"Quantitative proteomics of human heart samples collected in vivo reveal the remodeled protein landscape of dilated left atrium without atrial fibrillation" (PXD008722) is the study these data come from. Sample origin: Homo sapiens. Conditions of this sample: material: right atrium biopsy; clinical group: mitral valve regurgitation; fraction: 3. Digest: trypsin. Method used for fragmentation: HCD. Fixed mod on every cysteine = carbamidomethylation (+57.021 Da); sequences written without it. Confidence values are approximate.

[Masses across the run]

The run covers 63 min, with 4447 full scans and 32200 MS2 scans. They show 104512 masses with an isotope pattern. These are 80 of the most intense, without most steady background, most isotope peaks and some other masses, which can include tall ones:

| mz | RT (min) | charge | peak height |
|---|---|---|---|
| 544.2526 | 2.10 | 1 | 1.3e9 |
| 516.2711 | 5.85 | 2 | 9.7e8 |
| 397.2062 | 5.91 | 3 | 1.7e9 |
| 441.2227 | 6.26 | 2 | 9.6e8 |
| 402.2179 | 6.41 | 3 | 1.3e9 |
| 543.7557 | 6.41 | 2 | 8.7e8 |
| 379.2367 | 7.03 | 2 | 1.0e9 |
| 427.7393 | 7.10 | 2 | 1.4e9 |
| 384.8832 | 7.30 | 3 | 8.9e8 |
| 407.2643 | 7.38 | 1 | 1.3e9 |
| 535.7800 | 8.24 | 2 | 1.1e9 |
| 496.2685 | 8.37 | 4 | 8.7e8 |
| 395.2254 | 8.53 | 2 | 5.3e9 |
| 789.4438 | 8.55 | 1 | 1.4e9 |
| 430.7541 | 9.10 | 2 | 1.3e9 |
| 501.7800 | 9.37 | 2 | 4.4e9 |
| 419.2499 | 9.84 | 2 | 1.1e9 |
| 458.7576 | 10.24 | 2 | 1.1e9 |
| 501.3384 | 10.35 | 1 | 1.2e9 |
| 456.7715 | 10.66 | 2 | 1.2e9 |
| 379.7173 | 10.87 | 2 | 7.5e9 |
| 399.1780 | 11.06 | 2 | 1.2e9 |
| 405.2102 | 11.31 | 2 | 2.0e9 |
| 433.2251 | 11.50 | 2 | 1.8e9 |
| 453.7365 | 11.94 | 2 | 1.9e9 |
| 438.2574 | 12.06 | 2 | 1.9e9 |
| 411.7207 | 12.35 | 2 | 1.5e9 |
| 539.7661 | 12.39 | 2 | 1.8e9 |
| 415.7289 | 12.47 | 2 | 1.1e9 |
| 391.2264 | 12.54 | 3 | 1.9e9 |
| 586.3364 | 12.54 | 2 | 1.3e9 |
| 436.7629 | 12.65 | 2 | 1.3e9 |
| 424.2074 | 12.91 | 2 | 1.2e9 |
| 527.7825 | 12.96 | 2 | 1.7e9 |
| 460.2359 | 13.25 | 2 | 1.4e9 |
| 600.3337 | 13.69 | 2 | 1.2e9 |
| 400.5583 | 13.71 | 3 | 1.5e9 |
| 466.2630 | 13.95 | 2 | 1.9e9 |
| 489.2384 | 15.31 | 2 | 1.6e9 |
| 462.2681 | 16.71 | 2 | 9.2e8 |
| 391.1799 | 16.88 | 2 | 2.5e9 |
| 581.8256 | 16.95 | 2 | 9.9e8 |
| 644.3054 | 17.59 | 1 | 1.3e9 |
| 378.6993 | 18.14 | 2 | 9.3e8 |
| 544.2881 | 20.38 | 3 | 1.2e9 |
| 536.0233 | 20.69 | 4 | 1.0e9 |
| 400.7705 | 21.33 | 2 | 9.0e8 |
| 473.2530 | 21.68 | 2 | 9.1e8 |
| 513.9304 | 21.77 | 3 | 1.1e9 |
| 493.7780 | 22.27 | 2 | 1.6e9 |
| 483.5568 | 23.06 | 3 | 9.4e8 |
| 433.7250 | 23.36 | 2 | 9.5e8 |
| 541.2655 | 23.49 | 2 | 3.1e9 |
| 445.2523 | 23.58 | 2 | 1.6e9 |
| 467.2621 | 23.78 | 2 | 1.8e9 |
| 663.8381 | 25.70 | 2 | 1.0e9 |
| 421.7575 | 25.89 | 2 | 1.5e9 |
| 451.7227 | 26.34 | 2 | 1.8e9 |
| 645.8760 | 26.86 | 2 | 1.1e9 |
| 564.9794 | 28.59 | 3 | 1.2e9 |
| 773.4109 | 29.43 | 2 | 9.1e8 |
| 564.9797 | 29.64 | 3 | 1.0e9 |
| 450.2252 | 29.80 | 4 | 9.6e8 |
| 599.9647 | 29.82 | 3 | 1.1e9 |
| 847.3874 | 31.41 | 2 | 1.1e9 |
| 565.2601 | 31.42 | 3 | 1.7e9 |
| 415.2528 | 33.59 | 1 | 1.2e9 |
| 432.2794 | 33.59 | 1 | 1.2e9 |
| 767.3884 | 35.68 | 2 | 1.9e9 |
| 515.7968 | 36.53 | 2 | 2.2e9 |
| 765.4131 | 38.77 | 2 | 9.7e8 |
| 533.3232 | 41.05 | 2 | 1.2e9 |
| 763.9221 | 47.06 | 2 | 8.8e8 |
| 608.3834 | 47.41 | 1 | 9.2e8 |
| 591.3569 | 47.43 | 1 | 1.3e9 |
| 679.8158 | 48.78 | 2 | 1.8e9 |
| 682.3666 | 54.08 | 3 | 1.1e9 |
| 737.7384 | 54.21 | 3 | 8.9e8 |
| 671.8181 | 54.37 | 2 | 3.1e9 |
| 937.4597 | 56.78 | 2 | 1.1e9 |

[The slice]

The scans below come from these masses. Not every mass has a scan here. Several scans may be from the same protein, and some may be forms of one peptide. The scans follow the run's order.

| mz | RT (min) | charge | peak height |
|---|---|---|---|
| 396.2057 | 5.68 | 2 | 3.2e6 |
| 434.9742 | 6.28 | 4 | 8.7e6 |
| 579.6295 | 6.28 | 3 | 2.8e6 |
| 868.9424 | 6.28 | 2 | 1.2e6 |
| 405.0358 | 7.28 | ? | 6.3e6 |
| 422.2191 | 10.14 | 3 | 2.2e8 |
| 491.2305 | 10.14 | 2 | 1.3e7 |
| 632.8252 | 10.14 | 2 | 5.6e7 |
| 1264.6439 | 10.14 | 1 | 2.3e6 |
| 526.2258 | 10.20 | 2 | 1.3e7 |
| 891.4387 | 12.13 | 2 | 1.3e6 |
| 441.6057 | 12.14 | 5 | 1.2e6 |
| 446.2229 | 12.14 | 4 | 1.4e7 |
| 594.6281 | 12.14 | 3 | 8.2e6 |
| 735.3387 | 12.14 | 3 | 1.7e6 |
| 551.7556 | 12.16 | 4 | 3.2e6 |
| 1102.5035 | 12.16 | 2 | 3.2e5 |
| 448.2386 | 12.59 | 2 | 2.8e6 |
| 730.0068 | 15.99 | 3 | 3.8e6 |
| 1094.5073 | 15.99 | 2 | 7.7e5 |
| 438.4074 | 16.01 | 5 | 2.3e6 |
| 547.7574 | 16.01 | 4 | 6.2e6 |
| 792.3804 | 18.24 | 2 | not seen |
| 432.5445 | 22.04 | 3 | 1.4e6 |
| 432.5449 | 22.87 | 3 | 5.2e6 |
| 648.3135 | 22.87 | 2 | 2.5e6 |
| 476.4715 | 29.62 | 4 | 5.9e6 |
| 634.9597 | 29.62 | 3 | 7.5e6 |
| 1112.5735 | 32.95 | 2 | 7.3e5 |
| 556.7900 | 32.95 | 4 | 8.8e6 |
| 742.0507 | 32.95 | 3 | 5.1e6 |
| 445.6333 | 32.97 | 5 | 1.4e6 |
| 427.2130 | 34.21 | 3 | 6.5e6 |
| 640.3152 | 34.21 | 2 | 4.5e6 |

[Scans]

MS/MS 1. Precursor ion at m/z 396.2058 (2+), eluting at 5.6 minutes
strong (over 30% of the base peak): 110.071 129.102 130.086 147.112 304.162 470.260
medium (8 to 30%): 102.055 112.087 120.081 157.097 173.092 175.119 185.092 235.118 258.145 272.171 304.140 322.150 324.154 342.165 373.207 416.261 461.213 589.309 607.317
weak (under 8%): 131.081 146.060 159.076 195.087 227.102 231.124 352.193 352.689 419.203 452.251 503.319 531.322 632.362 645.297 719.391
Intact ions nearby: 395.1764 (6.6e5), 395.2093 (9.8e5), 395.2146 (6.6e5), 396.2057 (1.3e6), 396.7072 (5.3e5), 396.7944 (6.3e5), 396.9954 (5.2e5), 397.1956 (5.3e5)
Top hit: SPHPPEK
P(correct): 99%
Protein: Apolipoprotein M (APOM, O95445)
Peak assignments: 147.112 y1; 373.207 y3; 470.260 y4; 607.317 y5; 304.162 y5^2+; 352.689 y6^2+; 185.092 b2; 322.150 b3; 419.203 b4; 645.297 b6; 129.102 y1-18; 130.086 y1-17; 258.145 y2-18; 452.251 y4-18; 589.309 y5-18; 304.140 b3-18; 157.097 a2; 227.102 int(PE); 235.118 int(PH); 324.154 int(PPE); 461.213 int(HPPE); 102.055 E immonium; 110.071 H immonium

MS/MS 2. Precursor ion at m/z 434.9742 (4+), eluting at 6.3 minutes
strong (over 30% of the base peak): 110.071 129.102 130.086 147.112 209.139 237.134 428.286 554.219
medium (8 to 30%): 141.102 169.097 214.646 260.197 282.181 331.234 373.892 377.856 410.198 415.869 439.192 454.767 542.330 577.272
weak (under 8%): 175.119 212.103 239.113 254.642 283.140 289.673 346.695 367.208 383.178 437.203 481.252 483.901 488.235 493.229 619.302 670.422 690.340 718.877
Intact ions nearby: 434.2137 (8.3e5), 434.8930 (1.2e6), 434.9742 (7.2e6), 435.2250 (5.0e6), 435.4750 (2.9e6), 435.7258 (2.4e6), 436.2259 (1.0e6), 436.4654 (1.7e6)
Top hit: HVSDDM(ox)KTHKNPALK
P(correct): 99%
Protein: Adenylyl cyclase-associated protein 1 (CAP1, Q01518)
Peak assignments: 147.112 y1; 260.197 y2; 331.234 y3; 428.286 y4; 214.646 y4^2+; 542.330 y5; 670.422 y6; 454.767 y8^2+; 237.134 b2; 439.192 b4; 554.219 b5; 437.203 b11^3+; 493.229 b13^3+; 129.102 y1-18; 130.086 y1-17; 209.139 a2; 141.102 int(PA-28); 169.097 int(PA); 212.103 int(NP); 239.113 int(TH); 282.181 int(PAL); 283.140 int(NPA); 367.208 int(KTH); 481.252 int(THKN); 110.071 H immonium

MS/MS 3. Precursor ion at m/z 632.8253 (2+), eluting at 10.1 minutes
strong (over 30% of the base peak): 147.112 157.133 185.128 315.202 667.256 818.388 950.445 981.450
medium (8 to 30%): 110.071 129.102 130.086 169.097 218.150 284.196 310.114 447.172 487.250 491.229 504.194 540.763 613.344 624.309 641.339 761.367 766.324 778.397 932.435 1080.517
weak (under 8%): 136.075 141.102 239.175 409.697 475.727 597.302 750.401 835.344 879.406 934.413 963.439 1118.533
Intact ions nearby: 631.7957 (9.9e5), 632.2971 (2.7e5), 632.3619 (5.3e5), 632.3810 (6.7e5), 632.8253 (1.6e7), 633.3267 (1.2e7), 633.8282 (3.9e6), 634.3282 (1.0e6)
Top hit: ALVYGHHGDPAK
P(correct): 99%
Protein: Enoyl-[acyl-carrier-protein] reductase, mitochondrial (MECR, Q9BV79)
Peak assignments: 147.112 y1; 218.150 y2; 315.202 y3; 487.250 y5; 624.309 y6; 761.367 y7; 818.388 y8; 409.697 y8^2+; 981.450 y9; 491.229 y9^2+; 1080.517 y10; 540.763 y10^2+; 597.302 y11^2+; 185.128 b2; 284.196 b3; 641.339 b6; 778.397 b7; 950.445 b9; 475.727 b9^2+; 1118.533 b11; 129.102 y1-18; 130.086 y1-17; 963.439 y9-18; 932.435 b9-18; 157.133 a2; 613.344 a6; 750.401 a7; 141.102 int(PA-28); 169.097 int(PA); 310.114 int(HGD); 447.172 int(HHGD); 110.071 H immonium; 136.075 Y immonium

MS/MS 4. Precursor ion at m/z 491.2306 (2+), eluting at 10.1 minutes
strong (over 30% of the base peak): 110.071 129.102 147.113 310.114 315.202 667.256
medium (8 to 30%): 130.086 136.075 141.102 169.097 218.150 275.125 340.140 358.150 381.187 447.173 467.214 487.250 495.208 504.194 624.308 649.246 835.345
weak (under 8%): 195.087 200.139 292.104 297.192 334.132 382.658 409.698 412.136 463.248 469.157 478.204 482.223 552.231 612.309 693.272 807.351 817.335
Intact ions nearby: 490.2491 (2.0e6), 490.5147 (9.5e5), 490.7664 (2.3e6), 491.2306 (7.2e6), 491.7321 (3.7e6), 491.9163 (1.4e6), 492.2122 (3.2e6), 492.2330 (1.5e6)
Against scan 3, the neutral mass is about 283.19 Da lighter. The two peak together, so the shorter may have broken off the longer in the ion source. Shared peaks include scan 3's y1, y2, y3, y5, y6 and y8^2+. Shifted by that mass, divided by the ion's charge: scan 3's b6 to 358.150 (b3 here), b7 to 495.208 (b4 here), b9 to 667.256 (b6 here), b9^2+ to 334.132 (b6^2+ here), b11 to 835.345 (b8 here).
Top hit: YGHHGDPAK
P(correct): 99%
Protein: Enoyl-[acyl-carrier-protein] reductase, mitochondrial (MECR, Q9BV79)
Peak assignments: 147.113 y1; 218.150 y2; 315.202 y3; 487.250 y5; 624.308 y6; 381.187 y7^2+; 409.698 y8^2+; 358.150 b3; 495.208 b4; 552.231 b5; 667.256 b6; 334.132 b6^2+; 382.658 b7^2+; 835.345 b8; 129.102 y1-18; 130.086 y1-17; 200.139 y2-18; 297.192 y3-18; 340.140 b3-18; 649.246 b6-18; 817.335 b8-18; 467.214 a4; 807.351 a8; 482.223 p-18^2+; 141.102 int(PA-28); 169.097 int(PA); 195.087 int(GH); 275.125 int(HH); 310.114 int(HGD); 447.173 int(HHGD); 110.071 H immonium; 136.075 Y immonium

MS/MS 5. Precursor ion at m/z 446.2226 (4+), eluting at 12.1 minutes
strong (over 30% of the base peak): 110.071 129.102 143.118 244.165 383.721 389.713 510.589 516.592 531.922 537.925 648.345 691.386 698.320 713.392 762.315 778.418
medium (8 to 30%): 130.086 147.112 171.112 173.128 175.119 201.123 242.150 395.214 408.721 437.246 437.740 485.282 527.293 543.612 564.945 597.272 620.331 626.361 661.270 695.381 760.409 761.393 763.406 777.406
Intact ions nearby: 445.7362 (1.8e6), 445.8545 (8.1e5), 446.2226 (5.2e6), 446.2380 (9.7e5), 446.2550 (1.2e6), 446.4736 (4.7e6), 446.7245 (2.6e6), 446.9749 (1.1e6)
Top hit: AVGRLEAVSHTSDM(ox)HR
P(correct): 90%
Protein: Adenylyl cyclase-associated protein 1 (CAP1, Q01518)
Peak assignments: 175.119 y1; 661.270 y5; 762.315 y6; 537.925 y14^3+; 171.112 b2; 626.361 b6; 395.214 y3-64; 597.272 y5-64; 698.320 y6-64; 143.118 a2; 110.071 H immonium

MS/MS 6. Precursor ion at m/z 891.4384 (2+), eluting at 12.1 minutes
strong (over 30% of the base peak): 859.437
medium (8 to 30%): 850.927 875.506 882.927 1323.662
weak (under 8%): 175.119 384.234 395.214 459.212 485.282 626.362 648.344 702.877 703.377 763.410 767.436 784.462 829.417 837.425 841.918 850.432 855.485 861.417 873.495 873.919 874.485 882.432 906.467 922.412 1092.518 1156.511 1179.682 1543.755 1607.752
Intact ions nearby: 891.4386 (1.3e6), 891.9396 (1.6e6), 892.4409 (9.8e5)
Top hit: AVGRLEAVSHTSDM(ox)HR
P(correct): 90%
Protein: Adenylyl cyclase-associated protein 1 (CAP1, Q01518)
Peak assignments: 175.119 y1; 459.212 y3; 1156.511 y10; 384.234 b4; 626.362 b6; 1323.662 b13; 1607.752 b15; 395.214 y3-64; 922.412 y8-64; 1092.518 y10-64; 1543.755 b15-64; 859.437 p-64^2+; 882.432 p-18^2+; 882.927 p-17^2+

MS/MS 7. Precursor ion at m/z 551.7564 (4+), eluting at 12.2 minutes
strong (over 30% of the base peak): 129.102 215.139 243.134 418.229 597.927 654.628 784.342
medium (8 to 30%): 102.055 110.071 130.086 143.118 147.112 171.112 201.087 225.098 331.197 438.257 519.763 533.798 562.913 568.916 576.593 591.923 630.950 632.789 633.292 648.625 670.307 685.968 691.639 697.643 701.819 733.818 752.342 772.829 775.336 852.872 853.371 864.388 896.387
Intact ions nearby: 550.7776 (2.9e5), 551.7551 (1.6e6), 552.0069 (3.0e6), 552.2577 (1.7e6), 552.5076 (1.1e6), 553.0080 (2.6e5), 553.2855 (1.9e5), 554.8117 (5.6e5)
Top hit: LEAVSHTSDM(ox)HRGYADSPSK
P(correct): 99%
Protein: Adenylyl cyclase-associated protein 1 (CAP1, Q01518)
Peak assignments: 147.112 y1; 331.197 y3; 418.229 y4; 632.789 y11^2+; 733.818 y13^2+; 784.342 y14^2+; 852.872 y15^2+; 568.916 y15^3+; 896.387 y16^2+; 597.927 y16^3+; 630.950 y17^3+; 654.628 y18^3+; 697.643 y19^3+; 243.134 b2; 129.102 y1-18; 130.086 y1-17; 701.819 y13-64^2+; 752.342 y14-64^2+; 775.336 y14-18^2+; 864.388 y16-64^2+; 215.139 a2; 143.118 int(AV-28); 171.112 int(AV); 201.087 int(EA); 225.098 int(SH); 102.055 E immonium; 110.071 H immonium; 853.371 y15^2+ isotope

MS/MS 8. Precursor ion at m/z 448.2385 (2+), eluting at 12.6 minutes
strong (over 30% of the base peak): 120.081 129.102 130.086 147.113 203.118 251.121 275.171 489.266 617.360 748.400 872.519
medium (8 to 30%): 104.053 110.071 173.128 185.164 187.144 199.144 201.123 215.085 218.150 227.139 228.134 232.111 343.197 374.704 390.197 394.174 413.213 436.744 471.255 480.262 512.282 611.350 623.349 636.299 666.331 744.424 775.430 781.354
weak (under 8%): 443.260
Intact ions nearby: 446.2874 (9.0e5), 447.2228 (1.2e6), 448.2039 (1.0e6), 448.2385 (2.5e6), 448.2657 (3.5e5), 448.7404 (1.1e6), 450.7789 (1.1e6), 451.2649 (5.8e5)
Top hit: FMKVDGAK
P(correct): 99%
Protein: Prolyl endopeptidase (PREP, P48147)
Peak assignments: 147.113 y1; 218.150 y2; 275.171 y3; 390.197 y4; 489.266 y5; 617.360 y6; 748.400 y7; 374.704 y7^2+; 129.102 y1-18; 130.086 y1-17; 201.123 y2-17; 471.255 y5-18; 251.121 a2; 343.197 int(KVD); 104.053 M immonium; 120.081 F immonium

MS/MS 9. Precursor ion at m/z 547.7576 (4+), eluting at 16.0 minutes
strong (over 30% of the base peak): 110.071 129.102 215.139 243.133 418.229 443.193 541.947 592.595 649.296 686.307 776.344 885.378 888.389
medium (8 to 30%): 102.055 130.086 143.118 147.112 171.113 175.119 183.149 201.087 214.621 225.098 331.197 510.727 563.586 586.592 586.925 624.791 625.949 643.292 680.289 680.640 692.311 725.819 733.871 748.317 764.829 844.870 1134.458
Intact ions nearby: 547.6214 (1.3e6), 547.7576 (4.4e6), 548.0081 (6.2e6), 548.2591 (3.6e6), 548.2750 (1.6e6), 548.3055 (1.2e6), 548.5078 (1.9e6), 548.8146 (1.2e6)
Compared with scan 7, this peptide measures about 16.00 Da lighter. Shared peaks include scan 7's b2, y1, y3 and y4. Shifted by that mass, divided by the ion's charge: that scan's y11^2+ to 624.791, y13^2+ to 725.819, y14^2+ to 776.344, y15^2+ to 844.870, y15^3+ to 563.586.
Top hit: LEAVSHTSDMHRGYADSPSK
P(correct): 99%
Protein: Adenylyl cyclase-associated protein 1 (CAP1, Q01518)
Peak assignments: 147.112 y1; 331.197 y3; 418.229 y4; 624.791 y11^2+; 725.819 y13^2+; 776.344 y14^2+; 844.870 y15^2+; 563.586 y15^3+; 888.389 y16^2+; 592.595 y16^3+; 649.296 y18^3+; 692.311 y19^3+; 243.133 b2; 129.102 y1-18; 130.086 y1-17; 215.139 a2; 143.118 int(AV-28); 171.113 int(AV); 201.087 int(EA); 225.098 int(SH); 102.055 E immonium; 110.071 H immonium

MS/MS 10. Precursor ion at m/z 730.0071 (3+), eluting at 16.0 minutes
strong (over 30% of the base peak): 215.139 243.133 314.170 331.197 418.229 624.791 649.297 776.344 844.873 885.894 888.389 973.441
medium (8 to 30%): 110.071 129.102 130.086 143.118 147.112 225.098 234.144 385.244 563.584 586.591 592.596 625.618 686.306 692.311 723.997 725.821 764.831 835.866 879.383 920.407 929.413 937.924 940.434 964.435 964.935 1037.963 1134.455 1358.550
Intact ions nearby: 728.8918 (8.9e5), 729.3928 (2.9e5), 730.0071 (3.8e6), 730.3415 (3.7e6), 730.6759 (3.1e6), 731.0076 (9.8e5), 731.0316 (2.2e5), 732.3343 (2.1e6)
Same neutral mass as scan 9, in a different charge state and at about the same time. The peaks in common include that scan's y4, y11^2+, y13^2+, y14^2+, y15^2+, y16^2+, y18^3+ and y19^3+.
Top hit: LEAVSHTSDMHRGYADSPSK
P(correct): 99%
Protein: Adenylyl cyclase-associated protein 1 (CAP1, Q01518)
Peak assignments: 147.112 y1; 234.144 y2; 331.197 y3; 418.229 y4; 624.791 y11^2+; 725.821 y13^2+; 776.344 y14^2+; 844.873 y15^2+; 888.389 y16^2+; 937.924 y17^2+; 625.618 y17^3+; 973.441 y18^2+; 649.297 y18^3+; 1037.963 y19^2+; 692.311 y19^3+; 243.133 b2; 314.170 b3; 940.434 b9; 885.894 b16^2+; 929.413 b17^2+; 129.102 y1-18; 130.086 y1-17; 835.866 y15-18^2+; 879.383 y16-18^2+; 964.435 y18-18^2+; 964.935 y18-17^2+; 920.407 b17-18^2+; 215.139 a2; 723.997 p-18^3+; 225.098 int(SH); 110.071 H immonium

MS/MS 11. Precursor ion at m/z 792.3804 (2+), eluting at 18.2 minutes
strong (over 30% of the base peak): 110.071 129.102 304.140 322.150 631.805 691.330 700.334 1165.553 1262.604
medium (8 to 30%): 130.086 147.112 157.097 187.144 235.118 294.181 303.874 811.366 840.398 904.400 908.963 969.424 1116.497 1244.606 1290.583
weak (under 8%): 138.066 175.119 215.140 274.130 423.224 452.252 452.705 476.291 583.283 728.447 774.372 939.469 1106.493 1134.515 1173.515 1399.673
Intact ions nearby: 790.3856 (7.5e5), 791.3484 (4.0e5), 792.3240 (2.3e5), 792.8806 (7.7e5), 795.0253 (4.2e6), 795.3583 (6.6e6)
Compared with scan 1, this peptide measures about 792.35 Da heavier. Shared peaks include that scan's b3 and y1. Moved by the same mass, divided by the ion's charge: scan 1's y3 to 1165.553 (y9 here), y4 to 1262.604 (y10 here), y5 to 1399.673 (y11 here), y5^2+ to 700.334 (y11^2+ here).
Top hit: SPHPPEKCVEEFK
P(correct): 99%
Protein: Apolipoprotein M (APOM, O95445)
Peak assignments: 147.112 y1; 294.181 y2; 423.224 y3; 811.366 y6; 939.469 y7; 1165.553 y9; 583.283 y9^2+; 1262.604 y10; 631.805 y10^2+; 1399.673 y11; 700.334 y11^2+; 322.150 b3; 1290.583 b11; 129.102 y1-18; 130.086 y1-17; 1244.606 y10-18; 691.330 y11-18^2+; 304.140 b3-18; 157.097 a2; 235.118 int(PH); 452.252 int(PPEK); 110.071 H immonium

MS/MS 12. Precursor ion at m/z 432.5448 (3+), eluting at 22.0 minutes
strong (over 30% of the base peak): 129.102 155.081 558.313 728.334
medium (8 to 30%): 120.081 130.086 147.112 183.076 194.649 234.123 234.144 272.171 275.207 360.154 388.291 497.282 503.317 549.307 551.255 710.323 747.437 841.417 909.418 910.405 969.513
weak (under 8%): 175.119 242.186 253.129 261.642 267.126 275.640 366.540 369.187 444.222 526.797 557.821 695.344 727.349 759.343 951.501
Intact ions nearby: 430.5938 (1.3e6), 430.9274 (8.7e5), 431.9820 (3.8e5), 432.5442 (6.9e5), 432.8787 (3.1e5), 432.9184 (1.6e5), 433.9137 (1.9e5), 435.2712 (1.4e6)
Top hit: NFFKDM(ox)PQPR
P(correct): 90%
Protein: Enoyl-[acyl-carrier-protein] reductase, mitochondrial (MECR, Q9BV79)
Peak assignments: 175.119 y1; 272.171 y2; 497.282 y4; 759.343 y6; 444.222 y7^2+; 695.344 y6-64; 234.123 a2; 120.081 F immonium

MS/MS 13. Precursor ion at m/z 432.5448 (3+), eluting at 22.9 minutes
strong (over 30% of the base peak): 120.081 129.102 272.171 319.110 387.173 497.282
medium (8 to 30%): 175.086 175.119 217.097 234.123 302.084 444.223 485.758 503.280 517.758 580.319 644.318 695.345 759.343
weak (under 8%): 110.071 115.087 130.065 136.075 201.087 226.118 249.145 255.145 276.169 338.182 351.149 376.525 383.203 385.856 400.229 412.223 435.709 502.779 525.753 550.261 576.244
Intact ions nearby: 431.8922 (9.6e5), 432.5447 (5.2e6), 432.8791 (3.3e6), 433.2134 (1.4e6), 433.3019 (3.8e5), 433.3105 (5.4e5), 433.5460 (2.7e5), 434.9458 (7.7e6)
Same precursor as scan 12. Recurring here: scan 12's y1, y2, y4, y6 and y7^2+.
Top hit: NFFKDM(ox)PQPR
P(correct): 99%
Protein: Enoyl-[acyl-carrier-protein] reductase, mitochondrial (MECR, Q9BV79)
Peak assignments: 175.119 y1; 272.171 y2; 400.229 y3; 497.282 y4; 249.145 y4^2+; 644.318 y5; 759.343 y6; 444.223 y7^2+; 517.758 y8^2+; 255.145 y2-17; 383.203 y3-17; 580.319 y5-64; 695.345 y6-64; 412.223 y7-64^2+; 435.709 y7-17^2+; 485.758 y8-64^2+; 234.123 a2; 226.118 int(PQ); 276.169 int(FK); 120.081 F immonium

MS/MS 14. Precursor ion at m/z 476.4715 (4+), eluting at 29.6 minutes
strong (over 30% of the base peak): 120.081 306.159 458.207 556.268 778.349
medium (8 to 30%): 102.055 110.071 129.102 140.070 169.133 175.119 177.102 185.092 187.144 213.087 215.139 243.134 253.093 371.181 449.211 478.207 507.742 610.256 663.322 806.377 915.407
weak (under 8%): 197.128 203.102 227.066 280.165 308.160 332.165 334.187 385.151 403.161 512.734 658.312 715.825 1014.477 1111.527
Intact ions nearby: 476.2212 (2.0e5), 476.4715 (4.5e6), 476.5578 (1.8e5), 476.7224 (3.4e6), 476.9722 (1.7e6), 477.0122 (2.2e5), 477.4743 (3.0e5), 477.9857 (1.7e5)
Top hit: ETLEDGFPVHDGKGDMR
P(correct): 99%
Protein: Heme oxygenase 2 (HMOX2, P30519)
Peak assignments: 175.119 y1; 306.159 y2; 478.207 y4; 663.322 y6; 332.165 y6^2+; 778.349 y7; 915.407 y8; 458.207 y8^2+; 1014.477 y9; 507.742 y9^2+; 1111.527 y10; 556.268 y10^2+; 371.181 y10^3+; 658.312 y12^2+; 715.825 y13^2+; 213.087 b2-18; 102.055 a1; 203.102 a2; 169.133 int(PV-28); 187.144 int(TL-28); 197.128 int(PV); 215.139 int(TL); 243.134 int(LE); 253.093 int(HD); 334.187 int(PVH); 449.211 int(PVHD); 110.071 H immonium; 120.081 F immonium

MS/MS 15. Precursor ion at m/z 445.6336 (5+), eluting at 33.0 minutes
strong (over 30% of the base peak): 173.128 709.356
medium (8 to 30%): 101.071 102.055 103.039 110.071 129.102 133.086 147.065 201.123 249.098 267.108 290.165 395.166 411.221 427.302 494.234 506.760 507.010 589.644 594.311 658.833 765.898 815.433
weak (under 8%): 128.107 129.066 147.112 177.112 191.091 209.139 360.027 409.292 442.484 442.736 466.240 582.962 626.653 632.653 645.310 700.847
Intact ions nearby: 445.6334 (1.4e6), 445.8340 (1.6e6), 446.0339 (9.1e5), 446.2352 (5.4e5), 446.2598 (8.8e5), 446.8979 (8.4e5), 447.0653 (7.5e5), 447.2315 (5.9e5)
Top hit: SLGAEHVITEEELRRPEMK
P(correct): 99%
Protein: Enoyl-[acyl-carrier-protein] reductase, mitochondrial (MECR, Q9BV79)
Peak assignments: 147.112 y1; 594.311 y9^2+; 658.833 y10^2+; 709.356 y11^2+; 765.898 y12^2+; 815.433 y13^2+; 589.644 y14^3+; 632.653 y15^3+; 201.123 b2; 129.102 y1-18; 700.847 y11-17^2+; 173.128 a2; 101.071 int(GA-28); 129.066 int(GA); 249.098 int(EH-18); 267.108 int(EH); 395.166 int(GAEH); 102.055 E immonium; 110.071 H immonium

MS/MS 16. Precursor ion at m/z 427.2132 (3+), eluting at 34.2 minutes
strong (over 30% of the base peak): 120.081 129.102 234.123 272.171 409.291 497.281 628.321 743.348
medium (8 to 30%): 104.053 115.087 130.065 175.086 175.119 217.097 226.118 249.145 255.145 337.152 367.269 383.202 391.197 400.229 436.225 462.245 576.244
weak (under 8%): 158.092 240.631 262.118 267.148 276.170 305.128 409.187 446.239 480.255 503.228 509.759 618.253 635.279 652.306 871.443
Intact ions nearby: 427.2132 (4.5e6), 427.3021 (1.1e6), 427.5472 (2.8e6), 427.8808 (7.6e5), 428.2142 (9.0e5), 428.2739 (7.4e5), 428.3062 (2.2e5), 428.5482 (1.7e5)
Against scan 12, this peptide measures about 15.99 Da lighter. Recurring here: scan 12's y1, y2 and y4. Moved by the same mass, divided by the ion's charge: scan 12's y6 to 743.348, y7^2+ to 436.225.
Top hit: NFFKDMPQPR
P(correct): 99%
Protein: Enoyl-[acyl-carrier-protein] reductase, mitochondrial (MECR, Q9BV79)
Peak assignments: 175.119 y1; 272.171 y2; 400.229 y3; 497.281 y4; 249.145 y4^2+; 628.321 y5; 743.348 y6; 871.443 y7; 436.225 y7^2+; 509.759 y8^2+; 262.118 b2; 409.187 b3; 652.306 b5; 158.092 y1-17; 255.145 y2-17; 383.202 y3-17; 480.255 y4-17; 240.631 y4-17^2+; 635.279 b5-17; 234.123 a2; 226.118 int(PQ); 276.170 int(FK); 391.197 int(FKD); 104.053 M immonium; 120.081 F immonium

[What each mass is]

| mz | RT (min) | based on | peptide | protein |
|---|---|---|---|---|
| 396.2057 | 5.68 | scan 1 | SPHPPEK | APOM |
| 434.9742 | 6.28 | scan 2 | HVSDDM(ox)KTHKNPALK | CAP1 |
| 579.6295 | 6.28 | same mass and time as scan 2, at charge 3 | HVSDDM(ox)KTHKNPALK | CAP1 |
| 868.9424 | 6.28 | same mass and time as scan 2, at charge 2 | HVSDDM(ox)KTHKNPALK | CAP1 |
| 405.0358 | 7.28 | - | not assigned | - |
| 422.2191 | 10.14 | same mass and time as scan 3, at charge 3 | ALVYGHHGDPAK | MECR |
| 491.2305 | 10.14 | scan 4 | YGHHGDPAK | MECR |
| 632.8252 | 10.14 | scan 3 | ALVYGHHGDPAK | MECR |
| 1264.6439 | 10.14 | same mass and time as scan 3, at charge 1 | ALVYGHHGDPAK | MECR |
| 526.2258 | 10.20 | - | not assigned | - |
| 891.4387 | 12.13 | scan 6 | AVGRLEAVSHTSDM(ox)HR | CAP1 |
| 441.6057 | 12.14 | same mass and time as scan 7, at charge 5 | LEAVSHTSDM(ox)HRGYADSPSK | CAP1 |
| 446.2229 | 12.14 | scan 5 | AVGRLEAVSHTSDM(ox)HR | CAP1 |
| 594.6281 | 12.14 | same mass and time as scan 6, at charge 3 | AVGRLEAVSHTSDM(ox)HR | CAP1 |
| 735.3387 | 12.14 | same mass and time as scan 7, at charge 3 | LEAVSHTSDM(ox)HRGYADSPSK | CAP1 |
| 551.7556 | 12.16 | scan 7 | LEAVSHTSDM(ox)HRGYADSPSK | CAP1 |
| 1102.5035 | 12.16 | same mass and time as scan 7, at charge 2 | LEAVSHTSDM(ox)HRGYADSPSK | CAP1 |
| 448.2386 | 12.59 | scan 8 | FMKVDGAK | PREP |
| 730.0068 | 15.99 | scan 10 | LEAVSHTSDMHRGYADSPSK | CAP1 |
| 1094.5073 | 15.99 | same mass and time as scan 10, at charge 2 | LEAVSHTSDMHRGYADSPSK | CAP1 |
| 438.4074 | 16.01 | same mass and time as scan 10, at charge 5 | LEAVSHTSDMHRGYADSPSK | CAP1 |
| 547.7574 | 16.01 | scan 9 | LEAVSHTSDMHRGYADSPSK | CAP1 |
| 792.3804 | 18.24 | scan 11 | SPHPPEKCVEEFK | APOM |
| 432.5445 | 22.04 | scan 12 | NFFKDM(ox)PQPR | MECR |
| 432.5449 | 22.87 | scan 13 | NFFKDM(ox)PQPR | MECR |
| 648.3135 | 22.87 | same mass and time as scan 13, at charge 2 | NFFKDM(ox)PQPR | MECR |
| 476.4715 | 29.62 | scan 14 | ETLEDGFPVHDGKGDMR | HMOX2 |
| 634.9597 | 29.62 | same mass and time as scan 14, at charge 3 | ETLEDGFPVHDGKGDMR | HMOX2 |
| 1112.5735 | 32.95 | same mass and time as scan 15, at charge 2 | SLGAEHVITEEELRRPEMK | MECR |
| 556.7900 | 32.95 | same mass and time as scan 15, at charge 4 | SLGAEHVITEEELRRPEMK | MECR |
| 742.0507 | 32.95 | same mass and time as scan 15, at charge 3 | SLGAEHVITEEELRRPEMK | MECR |
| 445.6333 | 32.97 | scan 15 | SLGAEHVITEEELRRPEMK | MECR |
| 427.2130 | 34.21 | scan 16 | NFFKDMPQPR | MECR |
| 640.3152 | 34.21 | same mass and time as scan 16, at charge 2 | NFFKDMPQPR | MECR |

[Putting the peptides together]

- Scans 1 and 11: 2 peptides of Apolipoprotein M (APOM, O95445). These scans cover residues 150-162 of its 188 residues.
- Scans 2, 5, 6, 7, 9 and 10: 3 peptides of Adenylyl cyclase-associated protein 1 (CAP1, Q01518). These scans cover residues 14-37 and 273-287 of its 475 residues.
- Scans 3, 4, 12, 13, 15 and 16: 4 peptides of Enoyl-[acyl-carrier-protein] reductase, mitochondrial (MECR, Q9BV79). These scans cover residues 45-56 and 230-258 of its 373 residues.